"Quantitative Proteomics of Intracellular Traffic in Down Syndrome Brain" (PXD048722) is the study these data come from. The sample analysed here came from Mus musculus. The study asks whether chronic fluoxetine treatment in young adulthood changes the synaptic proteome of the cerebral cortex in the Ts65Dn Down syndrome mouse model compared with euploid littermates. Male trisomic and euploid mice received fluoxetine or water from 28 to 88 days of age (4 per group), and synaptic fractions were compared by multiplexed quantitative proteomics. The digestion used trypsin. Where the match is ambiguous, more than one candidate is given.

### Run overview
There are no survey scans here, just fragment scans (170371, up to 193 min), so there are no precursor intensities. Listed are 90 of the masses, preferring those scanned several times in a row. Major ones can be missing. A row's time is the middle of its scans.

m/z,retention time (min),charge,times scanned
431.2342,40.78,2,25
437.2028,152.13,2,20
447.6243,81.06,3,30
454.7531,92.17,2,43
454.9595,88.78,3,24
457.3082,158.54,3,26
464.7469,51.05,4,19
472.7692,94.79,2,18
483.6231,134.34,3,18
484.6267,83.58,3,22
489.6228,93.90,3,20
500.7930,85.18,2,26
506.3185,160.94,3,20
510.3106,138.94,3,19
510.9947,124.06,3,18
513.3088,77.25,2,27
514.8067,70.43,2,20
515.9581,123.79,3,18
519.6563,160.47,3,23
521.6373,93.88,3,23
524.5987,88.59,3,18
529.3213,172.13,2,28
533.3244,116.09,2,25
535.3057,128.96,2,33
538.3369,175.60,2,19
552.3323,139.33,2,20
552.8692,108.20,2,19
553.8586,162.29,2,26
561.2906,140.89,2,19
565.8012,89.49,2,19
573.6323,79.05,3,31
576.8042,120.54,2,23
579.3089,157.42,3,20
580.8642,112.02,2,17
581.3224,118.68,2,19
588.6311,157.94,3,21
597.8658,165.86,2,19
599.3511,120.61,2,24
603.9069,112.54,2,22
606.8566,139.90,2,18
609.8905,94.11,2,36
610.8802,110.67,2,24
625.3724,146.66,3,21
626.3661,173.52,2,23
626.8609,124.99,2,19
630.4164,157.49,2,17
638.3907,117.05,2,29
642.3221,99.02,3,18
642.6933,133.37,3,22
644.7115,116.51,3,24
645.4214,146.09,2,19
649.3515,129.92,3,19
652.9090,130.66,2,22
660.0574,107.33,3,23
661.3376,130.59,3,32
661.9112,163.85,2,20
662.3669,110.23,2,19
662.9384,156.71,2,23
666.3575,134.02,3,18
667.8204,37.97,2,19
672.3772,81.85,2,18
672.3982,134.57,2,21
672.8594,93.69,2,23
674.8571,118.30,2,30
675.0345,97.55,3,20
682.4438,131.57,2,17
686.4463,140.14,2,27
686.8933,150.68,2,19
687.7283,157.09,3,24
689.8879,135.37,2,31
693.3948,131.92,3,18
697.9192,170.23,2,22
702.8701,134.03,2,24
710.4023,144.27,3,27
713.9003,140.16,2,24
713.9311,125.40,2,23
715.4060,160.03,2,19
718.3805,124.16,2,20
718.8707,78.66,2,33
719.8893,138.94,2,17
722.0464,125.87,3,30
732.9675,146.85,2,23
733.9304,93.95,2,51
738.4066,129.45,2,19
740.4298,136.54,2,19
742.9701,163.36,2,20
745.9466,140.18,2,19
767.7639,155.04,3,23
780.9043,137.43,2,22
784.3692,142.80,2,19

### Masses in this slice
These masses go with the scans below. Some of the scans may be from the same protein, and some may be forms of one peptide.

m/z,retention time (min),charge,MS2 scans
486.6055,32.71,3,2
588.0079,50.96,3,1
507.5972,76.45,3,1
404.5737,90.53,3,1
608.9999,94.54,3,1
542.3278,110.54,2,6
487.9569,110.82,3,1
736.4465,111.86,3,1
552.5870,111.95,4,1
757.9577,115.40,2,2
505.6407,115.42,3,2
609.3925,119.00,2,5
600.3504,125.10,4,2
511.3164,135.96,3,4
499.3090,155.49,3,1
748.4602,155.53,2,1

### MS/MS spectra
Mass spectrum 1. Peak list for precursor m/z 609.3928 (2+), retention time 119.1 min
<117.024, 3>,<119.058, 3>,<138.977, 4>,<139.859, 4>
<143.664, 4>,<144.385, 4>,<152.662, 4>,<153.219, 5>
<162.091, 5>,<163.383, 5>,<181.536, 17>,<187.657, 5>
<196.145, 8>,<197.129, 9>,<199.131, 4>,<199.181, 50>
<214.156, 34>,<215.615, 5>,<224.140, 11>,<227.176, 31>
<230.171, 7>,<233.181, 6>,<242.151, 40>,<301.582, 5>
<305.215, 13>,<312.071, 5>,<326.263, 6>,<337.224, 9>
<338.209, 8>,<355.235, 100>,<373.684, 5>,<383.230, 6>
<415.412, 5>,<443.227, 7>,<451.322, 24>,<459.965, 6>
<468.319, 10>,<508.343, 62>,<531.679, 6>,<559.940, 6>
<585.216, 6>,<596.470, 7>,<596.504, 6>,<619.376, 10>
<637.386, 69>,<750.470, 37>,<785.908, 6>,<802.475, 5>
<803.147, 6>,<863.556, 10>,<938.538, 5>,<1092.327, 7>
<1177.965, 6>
Peptide candidates:
1. IIQLIEGK[TMTpro]: very strong
Matched peaks:
a2 199.18
int IQ-CO 214.16
b2 227.18
int IQ 242.15
tag ion 305.22
b3-H2O 337.22
b3-NH3 338.21
b3 355.24
y1 451.32
b4 468.32
y2 508.34
y3-H2O 619.38
y3 637.39
y4 750.47
y5 863.56

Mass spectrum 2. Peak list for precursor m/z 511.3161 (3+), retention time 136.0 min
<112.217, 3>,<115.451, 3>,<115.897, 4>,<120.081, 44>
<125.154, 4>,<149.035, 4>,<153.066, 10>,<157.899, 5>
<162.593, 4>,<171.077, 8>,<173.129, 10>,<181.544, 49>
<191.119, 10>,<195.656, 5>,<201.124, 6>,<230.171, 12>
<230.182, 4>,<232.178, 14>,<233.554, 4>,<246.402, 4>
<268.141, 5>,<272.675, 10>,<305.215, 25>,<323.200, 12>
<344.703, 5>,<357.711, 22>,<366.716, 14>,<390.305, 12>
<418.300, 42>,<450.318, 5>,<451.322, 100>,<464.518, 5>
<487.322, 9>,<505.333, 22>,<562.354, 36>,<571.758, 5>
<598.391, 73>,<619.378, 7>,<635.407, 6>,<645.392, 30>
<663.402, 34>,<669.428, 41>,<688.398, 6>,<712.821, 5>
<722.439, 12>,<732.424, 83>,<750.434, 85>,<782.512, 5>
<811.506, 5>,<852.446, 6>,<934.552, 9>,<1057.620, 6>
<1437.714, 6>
Peptide candidates:
1. [TMTpro]-ISGTSIAFK[TMTpro]: very strong
Matched peaks:
Imm-F 120.08
int SI-CO 173.13
int SI 201.12
tag ion 305.22
a1 390.31
b1 418.30
y1 451.32
b2-H2O 487.32
b2 505.33
b3 562.35
y2 598.39
a4 635.41
b4-H2O 645.39
b4 663.40
y3 669.43
a5 722.44
b5-H2O 732.42
b5 750.43
y4 782.51
b7 934.55

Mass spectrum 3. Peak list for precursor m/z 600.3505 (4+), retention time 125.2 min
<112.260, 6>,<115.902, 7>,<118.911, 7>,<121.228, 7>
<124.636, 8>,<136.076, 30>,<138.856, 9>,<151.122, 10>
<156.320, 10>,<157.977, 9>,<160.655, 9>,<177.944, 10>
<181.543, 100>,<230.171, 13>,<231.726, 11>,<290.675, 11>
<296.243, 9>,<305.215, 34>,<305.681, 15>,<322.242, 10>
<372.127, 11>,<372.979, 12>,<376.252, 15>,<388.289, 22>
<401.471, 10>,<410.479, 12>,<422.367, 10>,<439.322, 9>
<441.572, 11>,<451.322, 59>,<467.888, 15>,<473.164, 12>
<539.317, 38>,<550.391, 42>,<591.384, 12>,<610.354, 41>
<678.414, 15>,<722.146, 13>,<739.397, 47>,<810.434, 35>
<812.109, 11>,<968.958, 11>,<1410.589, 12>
Peptide candidates:
1. [TMTpro]-AYAEALK[TMTpro]ENSYVK[TMTpro]: very strong
Matched peaks:
Imm-Y 136.08
tag ion 305.22
b1 376.25
y1 451.32
b2 539.32
y2 550.39
b3 610.35
b7++ 678.41
b4 739.40
b5 810.43

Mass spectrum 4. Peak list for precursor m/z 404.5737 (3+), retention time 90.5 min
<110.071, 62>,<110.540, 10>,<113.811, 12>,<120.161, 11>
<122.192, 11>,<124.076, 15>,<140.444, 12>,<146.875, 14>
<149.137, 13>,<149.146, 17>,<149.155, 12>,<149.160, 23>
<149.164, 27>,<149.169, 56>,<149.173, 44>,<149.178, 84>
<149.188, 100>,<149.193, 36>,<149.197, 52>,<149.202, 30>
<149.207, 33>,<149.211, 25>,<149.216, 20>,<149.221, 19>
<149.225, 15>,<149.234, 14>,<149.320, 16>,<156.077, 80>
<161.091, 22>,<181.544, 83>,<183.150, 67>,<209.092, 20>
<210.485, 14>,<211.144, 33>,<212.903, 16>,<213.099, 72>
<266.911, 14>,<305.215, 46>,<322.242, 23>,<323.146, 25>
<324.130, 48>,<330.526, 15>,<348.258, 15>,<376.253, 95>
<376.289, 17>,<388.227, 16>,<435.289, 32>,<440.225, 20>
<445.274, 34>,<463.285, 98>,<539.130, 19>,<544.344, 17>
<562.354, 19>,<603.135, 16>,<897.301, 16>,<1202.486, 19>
Peptide candidates:
1. [TMTpro]-ASVPLVQGH: very strong
Matched peaks:
Imm-H 110.07
y1 156.08
y2 213.10
tag ion 305.22
y3-H2O 323.15
y3-NH3 324.13
a1 348.26
b1 376.25
a2 435.29
y4 440.23
b2-H2O 445.27
b2 463.29
b3-H2O 544.34
b3 562.35

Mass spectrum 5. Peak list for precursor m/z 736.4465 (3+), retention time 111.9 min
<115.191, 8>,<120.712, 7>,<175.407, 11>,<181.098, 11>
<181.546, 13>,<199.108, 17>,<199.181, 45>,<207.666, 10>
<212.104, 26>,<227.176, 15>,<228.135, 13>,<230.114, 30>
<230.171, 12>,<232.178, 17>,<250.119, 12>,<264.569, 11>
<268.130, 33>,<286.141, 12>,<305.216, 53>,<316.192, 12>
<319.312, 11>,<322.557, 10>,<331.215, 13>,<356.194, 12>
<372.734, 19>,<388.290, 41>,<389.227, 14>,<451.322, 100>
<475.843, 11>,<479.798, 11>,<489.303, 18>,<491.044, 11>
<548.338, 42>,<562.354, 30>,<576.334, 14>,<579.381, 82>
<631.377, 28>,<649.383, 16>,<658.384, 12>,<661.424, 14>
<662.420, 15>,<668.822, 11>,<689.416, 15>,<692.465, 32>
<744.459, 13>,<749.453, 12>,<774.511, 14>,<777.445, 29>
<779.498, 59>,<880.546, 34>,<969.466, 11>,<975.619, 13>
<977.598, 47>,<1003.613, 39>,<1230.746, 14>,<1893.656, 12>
Peptide candidates:
1. IIDK[TMTpro]TQLNPTSLQK[TMTpro]: very strong
Matched peaks:
int PT-H2O 181.10
int PT 199.11
a2 199.18
int NP 212.10
b2 227.18
int LN 228.14
int TQ 230.11
int PTS-H2O 268.13
int PTS 286.14
tag ion 305.22
int QLN 356.19
y1 451.32
y6++ 489.30
int DK[TMTpro] 548.34
y2-NH3 562.35
y2 579.38
int DK[TMTpro]T-H2O 631.38
int DK[TMTpro]T 649.38
y9-NH3++ 658.38
int IDK[TMTpro] 661.42
int K[TMTpro]TQ 662.42
y3 692.47
b4 774.51
int DK[TMTpro]TQ 777.45
y4 779.50
y5 880.55
a6 975.62
y6 977.60
b6 1003.61
b8 1230.75

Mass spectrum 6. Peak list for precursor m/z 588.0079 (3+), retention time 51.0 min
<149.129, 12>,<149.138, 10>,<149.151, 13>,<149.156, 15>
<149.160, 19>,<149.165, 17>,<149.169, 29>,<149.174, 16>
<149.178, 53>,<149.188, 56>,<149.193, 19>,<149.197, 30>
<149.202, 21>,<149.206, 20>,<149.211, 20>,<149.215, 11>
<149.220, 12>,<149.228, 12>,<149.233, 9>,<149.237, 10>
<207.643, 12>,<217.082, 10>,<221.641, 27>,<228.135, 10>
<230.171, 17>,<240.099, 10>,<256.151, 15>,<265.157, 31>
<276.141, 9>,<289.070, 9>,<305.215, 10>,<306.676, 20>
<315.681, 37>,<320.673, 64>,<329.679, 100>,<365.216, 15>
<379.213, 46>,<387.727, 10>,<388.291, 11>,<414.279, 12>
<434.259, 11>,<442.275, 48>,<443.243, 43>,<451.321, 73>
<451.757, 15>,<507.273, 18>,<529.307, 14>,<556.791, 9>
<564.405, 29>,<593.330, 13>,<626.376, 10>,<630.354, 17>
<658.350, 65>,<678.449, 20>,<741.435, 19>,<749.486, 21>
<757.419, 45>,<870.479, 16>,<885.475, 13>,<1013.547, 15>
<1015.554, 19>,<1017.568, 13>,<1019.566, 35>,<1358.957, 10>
Peptide candidates:
1. [TMTpro]-HSEVQQANLK[TMTpro]: very strong
Matched peaks:
int SE 217.08
b1++ 221.64
int VQ 228.14
b2-H2O++ 256.15
b2++ 265.16
tag ion 305.22
b3-H2O++ 320.67
b3++ 329.68
b4++ 379.21
a1 414.28
b1 442.28
b5++ 443.24
y1 451.32
b6++ 507.27
b2 529.31
y2 564.41
a3 630.35
b3 658.35
y3 678.45
y4 749.49
b4 757.42
b5 885.48

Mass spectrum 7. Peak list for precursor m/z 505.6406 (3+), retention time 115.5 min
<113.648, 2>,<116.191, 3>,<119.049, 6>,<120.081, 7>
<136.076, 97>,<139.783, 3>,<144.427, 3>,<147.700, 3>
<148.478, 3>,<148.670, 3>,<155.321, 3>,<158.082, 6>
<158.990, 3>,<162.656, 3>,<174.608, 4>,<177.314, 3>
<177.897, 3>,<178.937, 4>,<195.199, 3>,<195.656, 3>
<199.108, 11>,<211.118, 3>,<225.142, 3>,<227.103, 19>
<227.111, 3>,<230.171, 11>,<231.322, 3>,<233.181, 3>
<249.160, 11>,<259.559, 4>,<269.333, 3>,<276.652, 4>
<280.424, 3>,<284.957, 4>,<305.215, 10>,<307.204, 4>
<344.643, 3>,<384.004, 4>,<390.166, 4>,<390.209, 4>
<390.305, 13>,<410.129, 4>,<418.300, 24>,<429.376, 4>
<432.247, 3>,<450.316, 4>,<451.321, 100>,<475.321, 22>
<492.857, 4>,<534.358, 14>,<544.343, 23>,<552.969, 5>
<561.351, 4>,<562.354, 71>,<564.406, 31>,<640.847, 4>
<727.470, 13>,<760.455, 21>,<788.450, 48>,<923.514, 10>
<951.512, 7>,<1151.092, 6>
Peptide candidates:
1. [TMTpro]-IGSPEYIK[TMTpro]: very strong
Matched peaks:
Imm-Y 136.08
int PE-CO 199.11
int PE 227.10
tag ion 305.22
int PEY 390.17
a1 390.31
b1 418.30
y1 451.32
b2 475.32
a3 534.36
b3-H2O 544.34
b3 562.35
y2 564.41
y3 727.47
a5 760.46
b5 788.45
a6 923.51
b6 951.51

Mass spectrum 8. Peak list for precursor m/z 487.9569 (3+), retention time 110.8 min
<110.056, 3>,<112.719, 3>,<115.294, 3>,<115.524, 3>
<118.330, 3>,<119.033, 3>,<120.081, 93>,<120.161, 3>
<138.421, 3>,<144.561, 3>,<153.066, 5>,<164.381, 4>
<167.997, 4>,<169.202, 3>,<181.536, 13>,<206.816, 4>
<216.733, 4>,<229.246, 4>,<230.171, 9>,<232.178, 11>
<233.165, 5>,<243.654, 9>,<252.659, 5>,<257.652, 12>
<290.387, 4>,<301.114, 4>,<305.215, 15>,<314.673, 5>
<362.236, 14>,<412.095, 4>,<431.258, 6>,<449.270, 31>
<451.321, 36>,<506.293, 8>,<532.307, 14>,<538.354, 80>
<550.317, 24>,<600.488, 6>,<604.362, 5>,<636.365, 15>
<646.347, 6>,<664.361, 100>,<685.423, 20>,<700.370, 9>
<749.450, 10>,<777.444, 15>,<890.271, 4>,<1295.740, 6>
Peptide candidates:
1. [TMTpro]-GSTNLFSK[TMTpro]: very strong
Matched peaks:
Imm-F 120.08
tag ion 305.22
b1 362.24
b2-H2O 431.26
b2 449.27
y1 451.32
b3-H2O 532.31
y2 538.35
b3 550.32
a4 636.37
b4-H2O 646.35
b4 664.36
y3 685.42
a5 749.45
b5 777.44

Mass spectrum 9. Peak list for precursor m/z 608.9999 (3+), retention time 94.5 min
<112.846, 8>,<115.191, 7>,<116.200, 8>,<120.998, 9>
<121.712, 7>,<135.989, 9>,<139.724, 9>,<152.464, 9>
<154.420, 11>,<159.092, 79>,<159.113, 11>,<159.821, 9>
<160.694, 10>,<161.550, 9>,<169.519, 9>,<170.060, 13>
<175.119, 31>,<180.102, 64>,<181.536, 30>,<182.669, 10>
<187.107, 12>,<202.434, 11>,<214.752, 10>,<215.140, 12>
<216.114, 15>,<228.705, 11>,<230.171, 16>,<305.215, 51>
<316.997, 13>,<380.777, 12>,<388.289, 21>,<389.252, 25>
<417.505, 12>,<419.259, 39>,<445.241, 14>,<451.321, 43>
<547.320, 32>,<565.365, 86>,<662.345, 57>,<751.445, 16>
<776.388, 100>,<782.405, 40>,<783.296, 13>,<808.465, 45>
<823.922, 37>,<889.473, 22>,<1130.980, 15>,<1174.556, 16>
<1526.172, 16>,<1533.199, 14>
Peptide candidates:
1. [TMTpro]-NQDNLQGWNK[TMTpro]: very strong
Matched peaks:
Imm-W 159.09
tag ion 305.22
b1 419.26
y1 451.32
b2 547.32
y2 565.37
b3 662.35
y3 751.45
b4 776.39
y4 808.47
b5 889.47

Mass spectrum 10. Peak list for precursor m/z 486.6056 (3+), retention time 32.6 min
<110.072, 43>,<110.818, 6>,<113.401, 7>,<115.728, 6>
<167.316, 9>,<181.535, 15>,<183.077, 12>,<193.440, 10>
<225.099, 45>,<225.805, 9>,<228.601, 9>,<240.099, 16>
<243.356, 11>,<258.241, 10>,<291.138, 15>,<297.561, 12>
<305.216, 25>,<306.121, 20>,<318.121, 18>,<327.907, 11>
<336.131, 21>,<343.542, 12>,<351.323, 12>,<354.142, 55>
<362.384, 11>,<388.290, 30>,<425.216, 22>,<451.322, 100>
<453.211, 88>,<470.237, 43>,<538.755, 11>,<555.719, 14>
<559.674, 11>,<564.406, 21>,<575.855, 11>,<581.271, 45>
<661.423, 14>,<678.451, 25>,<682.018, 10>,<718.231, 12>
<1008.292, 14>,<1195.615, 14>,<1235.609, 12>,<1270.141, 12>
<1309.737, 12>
Against scan 6, the neutral mass is about 304.21 Da lighter. Recurring here: that scan's y1, y2 and y3. Shifted by that mass, divided by the ion's charge: scan 6's b2 to 225.10, b3 to 354.14, b4 to 453.21, b5 to 581.27, b5++ to 291.14.
Peptide candidates:
1. HSEVQQANLK[TMTpro]: very strong
Matched peaks:
Imm-H 110.07
b2 225.10
b5++ 291.14
tag ion 305.22
b3-H2O 336.13
b3 354.14
a4 425.22
y1 451.32
b4 453.21
y2 564.41
b5 581.27
y3-NH3 661.42
y3 678.45

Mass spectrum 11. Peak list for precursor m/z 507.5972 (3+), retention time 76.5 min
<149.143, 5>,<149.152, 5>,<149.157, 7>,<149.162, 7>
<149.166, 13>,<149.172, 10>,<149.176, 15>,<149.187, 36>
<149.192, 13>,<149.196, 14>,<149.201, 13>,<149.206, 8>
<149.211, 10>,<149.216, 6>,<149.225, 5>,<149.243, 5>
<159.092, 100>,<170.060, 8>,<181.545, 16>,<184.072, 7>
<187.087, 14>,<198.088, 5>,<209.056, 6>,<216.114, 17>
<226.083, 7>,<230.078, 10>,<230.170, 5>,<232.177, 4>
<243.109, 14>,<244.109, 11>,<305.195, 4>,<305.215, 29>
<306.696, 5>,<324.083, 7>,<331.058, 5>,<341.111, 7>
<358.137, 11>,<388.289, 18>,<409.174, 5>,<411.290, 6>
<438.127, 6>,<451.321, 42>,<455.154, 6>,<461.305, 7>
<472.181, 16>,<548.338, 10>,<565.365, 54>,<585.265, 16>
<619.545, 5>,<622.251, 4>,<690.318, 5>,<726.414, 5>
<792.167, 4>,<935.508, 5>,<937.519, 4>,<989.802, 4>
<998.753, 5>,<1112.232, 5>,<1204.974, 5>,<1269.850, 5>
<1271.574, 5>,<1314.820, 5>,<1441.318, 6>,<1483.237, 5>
Relative to scan 9, the neutral mass is about 304.21 Da lighter. Shared peaks include that scan's y1 and y2. Shifted by that mass: scan 9's b2 to 243.11, b3 to 358.14, b4 to 472.18, b5 to 585.27.
Peptide candidates:
1. NQDNLQGWNK[TMTpro]: very strong
Matched peaks:
Imm-W 159.09
b2-NH3 226.08
b2 243.11
tag ion 305.22
b3-NH3 341.11
b3 358.14
y1 451.32
b4-NH3 455.15
b4 472.18
y2-NH3 548.34
y2 565.37
b5 585.27

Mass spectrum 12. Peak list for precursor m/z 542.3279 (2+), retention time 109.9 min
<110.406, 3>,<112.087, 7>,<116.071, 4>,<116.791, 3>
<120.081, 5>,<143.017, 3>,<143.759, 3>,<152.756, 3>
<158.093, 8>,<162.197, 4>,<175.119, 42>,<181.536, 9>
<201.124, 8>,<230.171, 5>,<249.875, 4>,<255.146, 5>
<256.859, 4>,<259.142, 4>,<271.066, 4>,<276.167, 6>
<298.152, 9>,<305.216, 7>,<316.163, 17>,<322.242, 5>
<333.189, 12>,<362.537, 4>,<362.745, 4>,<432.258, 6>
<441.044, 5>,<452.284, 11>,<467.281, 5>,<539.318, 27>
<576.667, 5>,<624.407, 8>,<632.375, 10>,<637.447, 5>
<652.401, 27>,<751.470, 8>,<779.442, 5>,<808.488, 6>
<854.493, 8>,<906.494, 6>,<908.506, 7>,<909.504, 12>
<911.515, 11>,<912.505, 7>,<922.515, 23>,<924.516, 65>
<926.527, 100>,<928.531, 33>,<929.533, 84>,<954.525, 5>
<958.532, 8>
Peptide candidates:
1. [TMTpro]-FSIVGTR: very strong
Matched peaks:
Imm-R-NH3 112.09
Imm-F 120.08
y1-NH3 158.09
y1 175.12
y2-NH3 259.14
y2 276.17
tag ion 305.22
y3-NH3 316.16
y3 333.19
y4 432.26
b1 452.28
b2 539.32
a3 624.41
y6 632.38
b3 652.40
b4 751.47
b5 808.49

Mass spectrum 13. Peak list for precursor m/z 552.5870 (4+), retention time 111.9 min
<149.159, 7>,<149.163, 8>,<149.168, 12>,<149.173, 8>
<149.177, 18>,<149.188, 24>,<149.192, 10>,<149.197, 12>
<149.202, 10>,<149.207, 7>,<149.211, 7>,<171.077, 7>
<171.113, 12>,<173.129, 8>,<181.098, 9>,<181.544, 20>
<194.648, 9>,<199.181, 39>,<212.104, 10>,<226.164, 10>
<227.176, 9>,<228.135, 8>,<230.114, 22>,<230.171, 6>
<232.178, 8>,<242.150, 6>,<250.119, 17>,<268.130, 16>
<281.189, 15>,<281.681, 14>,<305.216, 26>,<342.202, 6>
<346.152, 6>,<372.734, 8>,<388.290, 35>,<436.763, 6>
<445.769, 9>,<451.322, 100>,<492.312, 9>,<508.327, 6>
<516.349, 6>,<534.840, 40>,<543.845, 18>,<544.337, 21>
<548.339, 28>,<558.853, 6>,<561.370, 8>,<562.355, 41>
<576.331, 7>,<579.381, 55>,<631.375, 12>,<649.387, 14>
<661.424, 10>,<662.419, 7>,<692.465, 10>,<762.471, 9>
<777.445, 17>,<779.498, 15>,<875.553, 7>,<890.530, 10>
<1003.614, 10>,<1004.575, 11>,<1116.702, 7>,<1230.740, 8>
The same neutral mass as scan 5, in a different charge state and at about the same time. Shared peaks include scan 5's b2, b6, b8, y1, y2, y3 and y4.
Peptide candidates:
1. IIDK[TMTpro]TQLNPTSLQK[TMTpro]: very strong
Matched peaks:
a2 199.18
y1++ 226.16
b2 227.18
y2-NH3++ 281.68
tag ion 305.22
b3 342.20
y1 451.32
b7++ 558.85
y2-H2O 561.37
y2-NH3 562.36
y2 579.38
int DK[TMTpro]T-H2O 631.38
int DK[TMTpro]T 649.39
int IDK[TMTpro] 661.42
int K[TMTpro]TQ 662.42
y3 692.47
y4-NH3 762.47
int DK[TMTpro]TQ 777.45
y4 779.50
b5 875.55
b6 1003.61
b7 1116.70
b8 1230.74

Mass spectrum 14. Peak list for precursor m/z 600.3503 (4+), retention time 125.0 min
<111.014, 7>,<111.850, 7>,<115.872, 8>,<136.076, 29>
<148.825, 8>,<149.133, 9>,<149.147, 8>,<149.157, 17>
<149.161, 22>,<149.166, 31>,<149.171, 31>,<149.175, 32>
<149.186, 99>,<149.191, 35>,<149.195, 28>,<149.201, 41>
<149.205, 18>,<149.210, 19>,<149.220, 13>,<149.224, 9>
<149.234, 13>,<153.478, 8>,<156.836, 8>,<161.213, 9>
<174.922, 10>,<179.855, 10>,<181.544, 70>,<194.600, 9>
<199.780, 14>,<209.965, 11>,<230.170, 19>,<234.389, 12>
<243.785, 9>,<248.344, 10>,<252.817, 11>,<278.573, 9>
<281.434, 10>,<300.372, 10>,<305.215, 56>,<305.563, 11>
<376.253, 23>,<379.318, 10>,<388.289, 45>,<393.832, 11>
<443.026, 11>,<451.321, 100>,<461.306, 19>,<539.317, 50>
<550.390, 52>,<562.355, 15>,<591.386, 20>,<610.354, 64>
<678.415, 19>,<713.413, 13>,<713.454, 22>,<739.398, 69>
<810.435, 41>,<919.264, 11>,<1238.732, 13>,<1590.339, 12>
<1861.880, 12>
The same precursor as scan 3 and at about the same time. The peaks in common include that scan's b1, b2, b3, b4, b5, b7++, y1 and y2.
Peptide candidates:
1. [TMTpro]-AYAEALK[TMTpro]ENSYVK[TMTpro]: very strong
Matched peaks:
Imm-Y 136.08
tag ion 305.22
b1 376.25
y1 451.32
b2 539.32
y2 550.39
b3 610.35
b7++ 678.42
y3 713.45
b4 739.40
b5 810.44

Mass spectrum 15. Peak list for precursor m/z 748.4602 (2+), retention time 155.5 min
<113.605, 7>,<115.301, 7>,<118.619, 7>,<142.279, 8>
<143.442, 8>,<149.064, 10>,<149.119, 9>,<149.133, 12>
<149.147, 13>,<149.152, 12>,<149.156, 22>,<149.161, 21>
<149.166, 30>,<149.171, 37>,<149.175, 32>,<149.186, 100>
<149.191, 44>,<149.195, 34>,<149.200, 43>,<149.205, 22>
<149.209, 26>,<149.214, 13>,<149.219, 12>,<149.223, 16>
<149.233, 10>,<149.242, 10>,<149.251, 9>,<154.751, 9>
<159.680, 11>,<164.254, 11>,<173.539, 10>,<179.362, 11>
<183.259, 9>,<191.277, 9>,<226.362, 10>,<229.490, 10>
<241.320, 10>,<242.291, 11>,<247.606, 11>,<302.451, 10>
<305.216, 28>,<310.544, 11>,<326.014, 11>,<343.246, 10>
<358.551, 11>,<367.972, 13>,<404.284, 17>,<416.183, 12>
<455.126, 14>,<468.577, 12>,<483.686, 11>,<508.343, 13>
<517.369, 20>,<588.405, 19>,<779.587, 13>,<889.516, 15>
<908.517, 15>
Peptide candidates:
1. [TMTpro]-VLAWDVGK[TMTpro]: strong
Matched peaks:
tag ion 305.22
b1 404.28
y2 508.34
b2 517.37
b3 588.41
b5 889.52
y5 908.52

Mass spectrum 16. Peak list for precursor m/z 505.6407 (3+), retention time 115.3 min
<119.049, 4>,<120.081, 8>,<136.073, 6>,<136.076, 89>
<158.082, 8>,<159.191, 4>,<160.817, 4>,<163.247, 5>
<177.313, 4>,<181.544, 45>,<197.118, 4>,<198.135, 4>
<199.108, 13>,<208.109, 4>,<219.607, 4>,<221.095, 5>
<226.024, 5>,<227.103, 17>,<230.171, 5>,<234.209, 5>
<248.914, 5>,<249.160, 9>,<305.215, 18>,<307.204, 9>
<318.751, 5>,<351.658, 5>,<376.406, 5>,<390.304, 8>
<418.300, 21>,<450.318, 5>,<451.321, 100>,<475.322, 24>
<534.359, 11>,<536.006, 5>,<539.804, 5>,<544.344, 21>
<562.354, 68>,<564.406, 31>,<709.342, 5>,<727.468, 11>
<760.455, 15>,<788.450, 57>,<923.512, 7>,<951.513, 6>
Same precursor as scan 7 and at about the same time. Recurring here: that scan's b1, b2, b3, b5, b6, y1, y2 and y3.
Peptide candidates:
1. [TMTpro]-IGSPEYIK[TMTpro]: very strong
Matched peaks:
Imm-Y 136.08
int PE-CO 199.11
int PE 227.10
tag ion 305.22
a1 390.30
b1 418.30
y1 451.32
b2 475.32
a3 534.36
b3-H2O 544.34
b3 562.35
y2 564.41
y3 727.47
a5 760.46
b5 788.45
b6 951.51

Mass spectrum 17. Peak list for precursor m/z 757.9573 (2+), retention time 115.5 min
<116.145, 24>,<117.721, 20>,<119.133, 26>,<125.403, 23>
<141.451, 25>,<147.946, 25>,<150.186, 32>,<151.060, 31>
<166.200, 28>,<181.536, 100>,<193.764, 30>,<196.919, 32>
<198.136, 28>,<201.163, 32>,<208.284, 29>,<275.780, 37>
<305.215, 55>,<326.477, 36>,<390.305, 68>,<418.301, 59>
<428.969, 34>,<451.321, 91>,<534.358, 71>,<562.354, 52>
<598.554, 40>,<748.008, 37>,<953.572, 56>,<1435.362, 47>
Same neutral mass as scan 7, in a different charge state and at about the same time. The peaks in common include scan 7's b1, b3 and y1.
Peptide candidates:
1. [TMTpro]-IGSPEYIK[TMTpro]: strong
Matched peaks:
tag ion 305.22
a1 390.31
b1 418.30
y1 451.32
a3 534.36
b3 562.35
y5 953.57

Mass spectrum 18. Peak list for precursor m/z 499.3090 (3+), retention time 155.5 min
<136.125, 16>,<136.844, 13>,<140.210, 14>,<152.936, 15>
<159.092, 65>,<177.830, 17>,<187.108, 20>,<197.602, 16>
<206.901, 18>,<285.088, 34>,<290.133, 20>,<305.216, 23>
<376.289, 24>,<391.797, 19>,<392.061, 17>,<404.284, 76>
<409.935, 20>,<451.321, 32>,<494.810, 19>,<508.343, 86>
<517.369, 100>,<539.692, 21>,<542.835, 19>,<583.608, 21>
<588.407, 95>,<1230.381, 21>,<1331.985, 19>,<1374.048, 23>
Same neutral mass as scan 15, at another charge and at about the same time. Recurring here: scan 15's b1, b2, b3 and y2.
Peptide candidates:
1. [TMTpro]-VLAWDVGK[TMTpro]: strong
Matched peaks:
Imm-W 159.09
tag ion 305.22
a1 376.29
b1 404.28
y1 451.32
y2 508.34
b2 517.37
b3 588.41

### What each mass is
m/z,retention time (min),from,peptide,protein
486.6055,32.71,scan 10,HSEVQQANLK[TMTpro],Copb2
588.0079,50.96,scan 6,[TMTpro]-HSEVQQANLK[TMTpro],Copb2
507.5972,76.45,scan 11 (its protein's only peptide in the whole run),NQDNLQGWNK[TMTpro],Cmpk1 (rests on one peptide)
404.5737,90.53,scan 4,[TMTpro]-ASVPLVQGH,Plpbp
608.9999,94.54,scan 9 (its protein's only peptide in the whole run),[TMTpro]-NQDNLQGWNK[TMTpro],Cmpk1 (rests on one peptide)
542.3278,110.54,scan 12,[TMTpro]-FSIVGTR,Tmod1
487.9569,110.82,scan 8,[TMTpro]-GSTNLFSK[TMTpro],Mark3
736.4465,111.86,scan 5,IIDK[TMTpro]TQLNPTSLQK[TMTpro],Mark3 (or a close relative)
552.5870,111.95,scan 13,IIDK[TMTpro]TQLNPTSLQK[TMTpro],Mark3 (or a close relative)
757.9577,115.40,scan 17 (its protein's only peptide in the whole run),[TMTpro]-IGSPEYIK[TMTpro],Edil3 (rests on one peptide)
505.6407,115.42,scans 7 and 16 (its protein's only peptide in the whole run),[TMTpro]-IGSPEYIK[TMTpro],Edil3 (rests on one peptide)
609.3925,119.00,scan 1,IIQLIEGK[TMTpro],Bpnt1
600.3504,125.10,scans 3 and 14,[TMTpro]-AYAEALK[TMTpro]ENSYVK[TMTpro],Tmod1
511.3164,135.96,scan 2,[TMTpro]-ISGTSIAFK[TMTpro],Mark3 (or a close relative)
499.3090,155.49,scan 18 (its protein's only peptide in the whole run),[TMTpro]-VLAWDVGK[TMTpro],Ap3m1 (rests on one peptide)
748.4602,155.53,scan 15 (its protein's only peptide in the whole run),[TMTpro]-VLAWDVGK[TMTpro],Ap3m1 (rests on one peptide)

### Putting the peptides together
- Scans 2, 5, 8 and 13: 3 peptides of MAP/microtubule affinity-regulating kinase 3 (Mark3, Q03141). These scans cover residues 86-99, 600-607 and 733-741 of its 753 residues. 2 of the peptides could also come from a close relative.
- Scans 3, 12 and 14: 2 peptides of Tropomodulin-1 (Tmod1, P49813). These scans cover residues 215-227 and 229-235 of its 359 residues.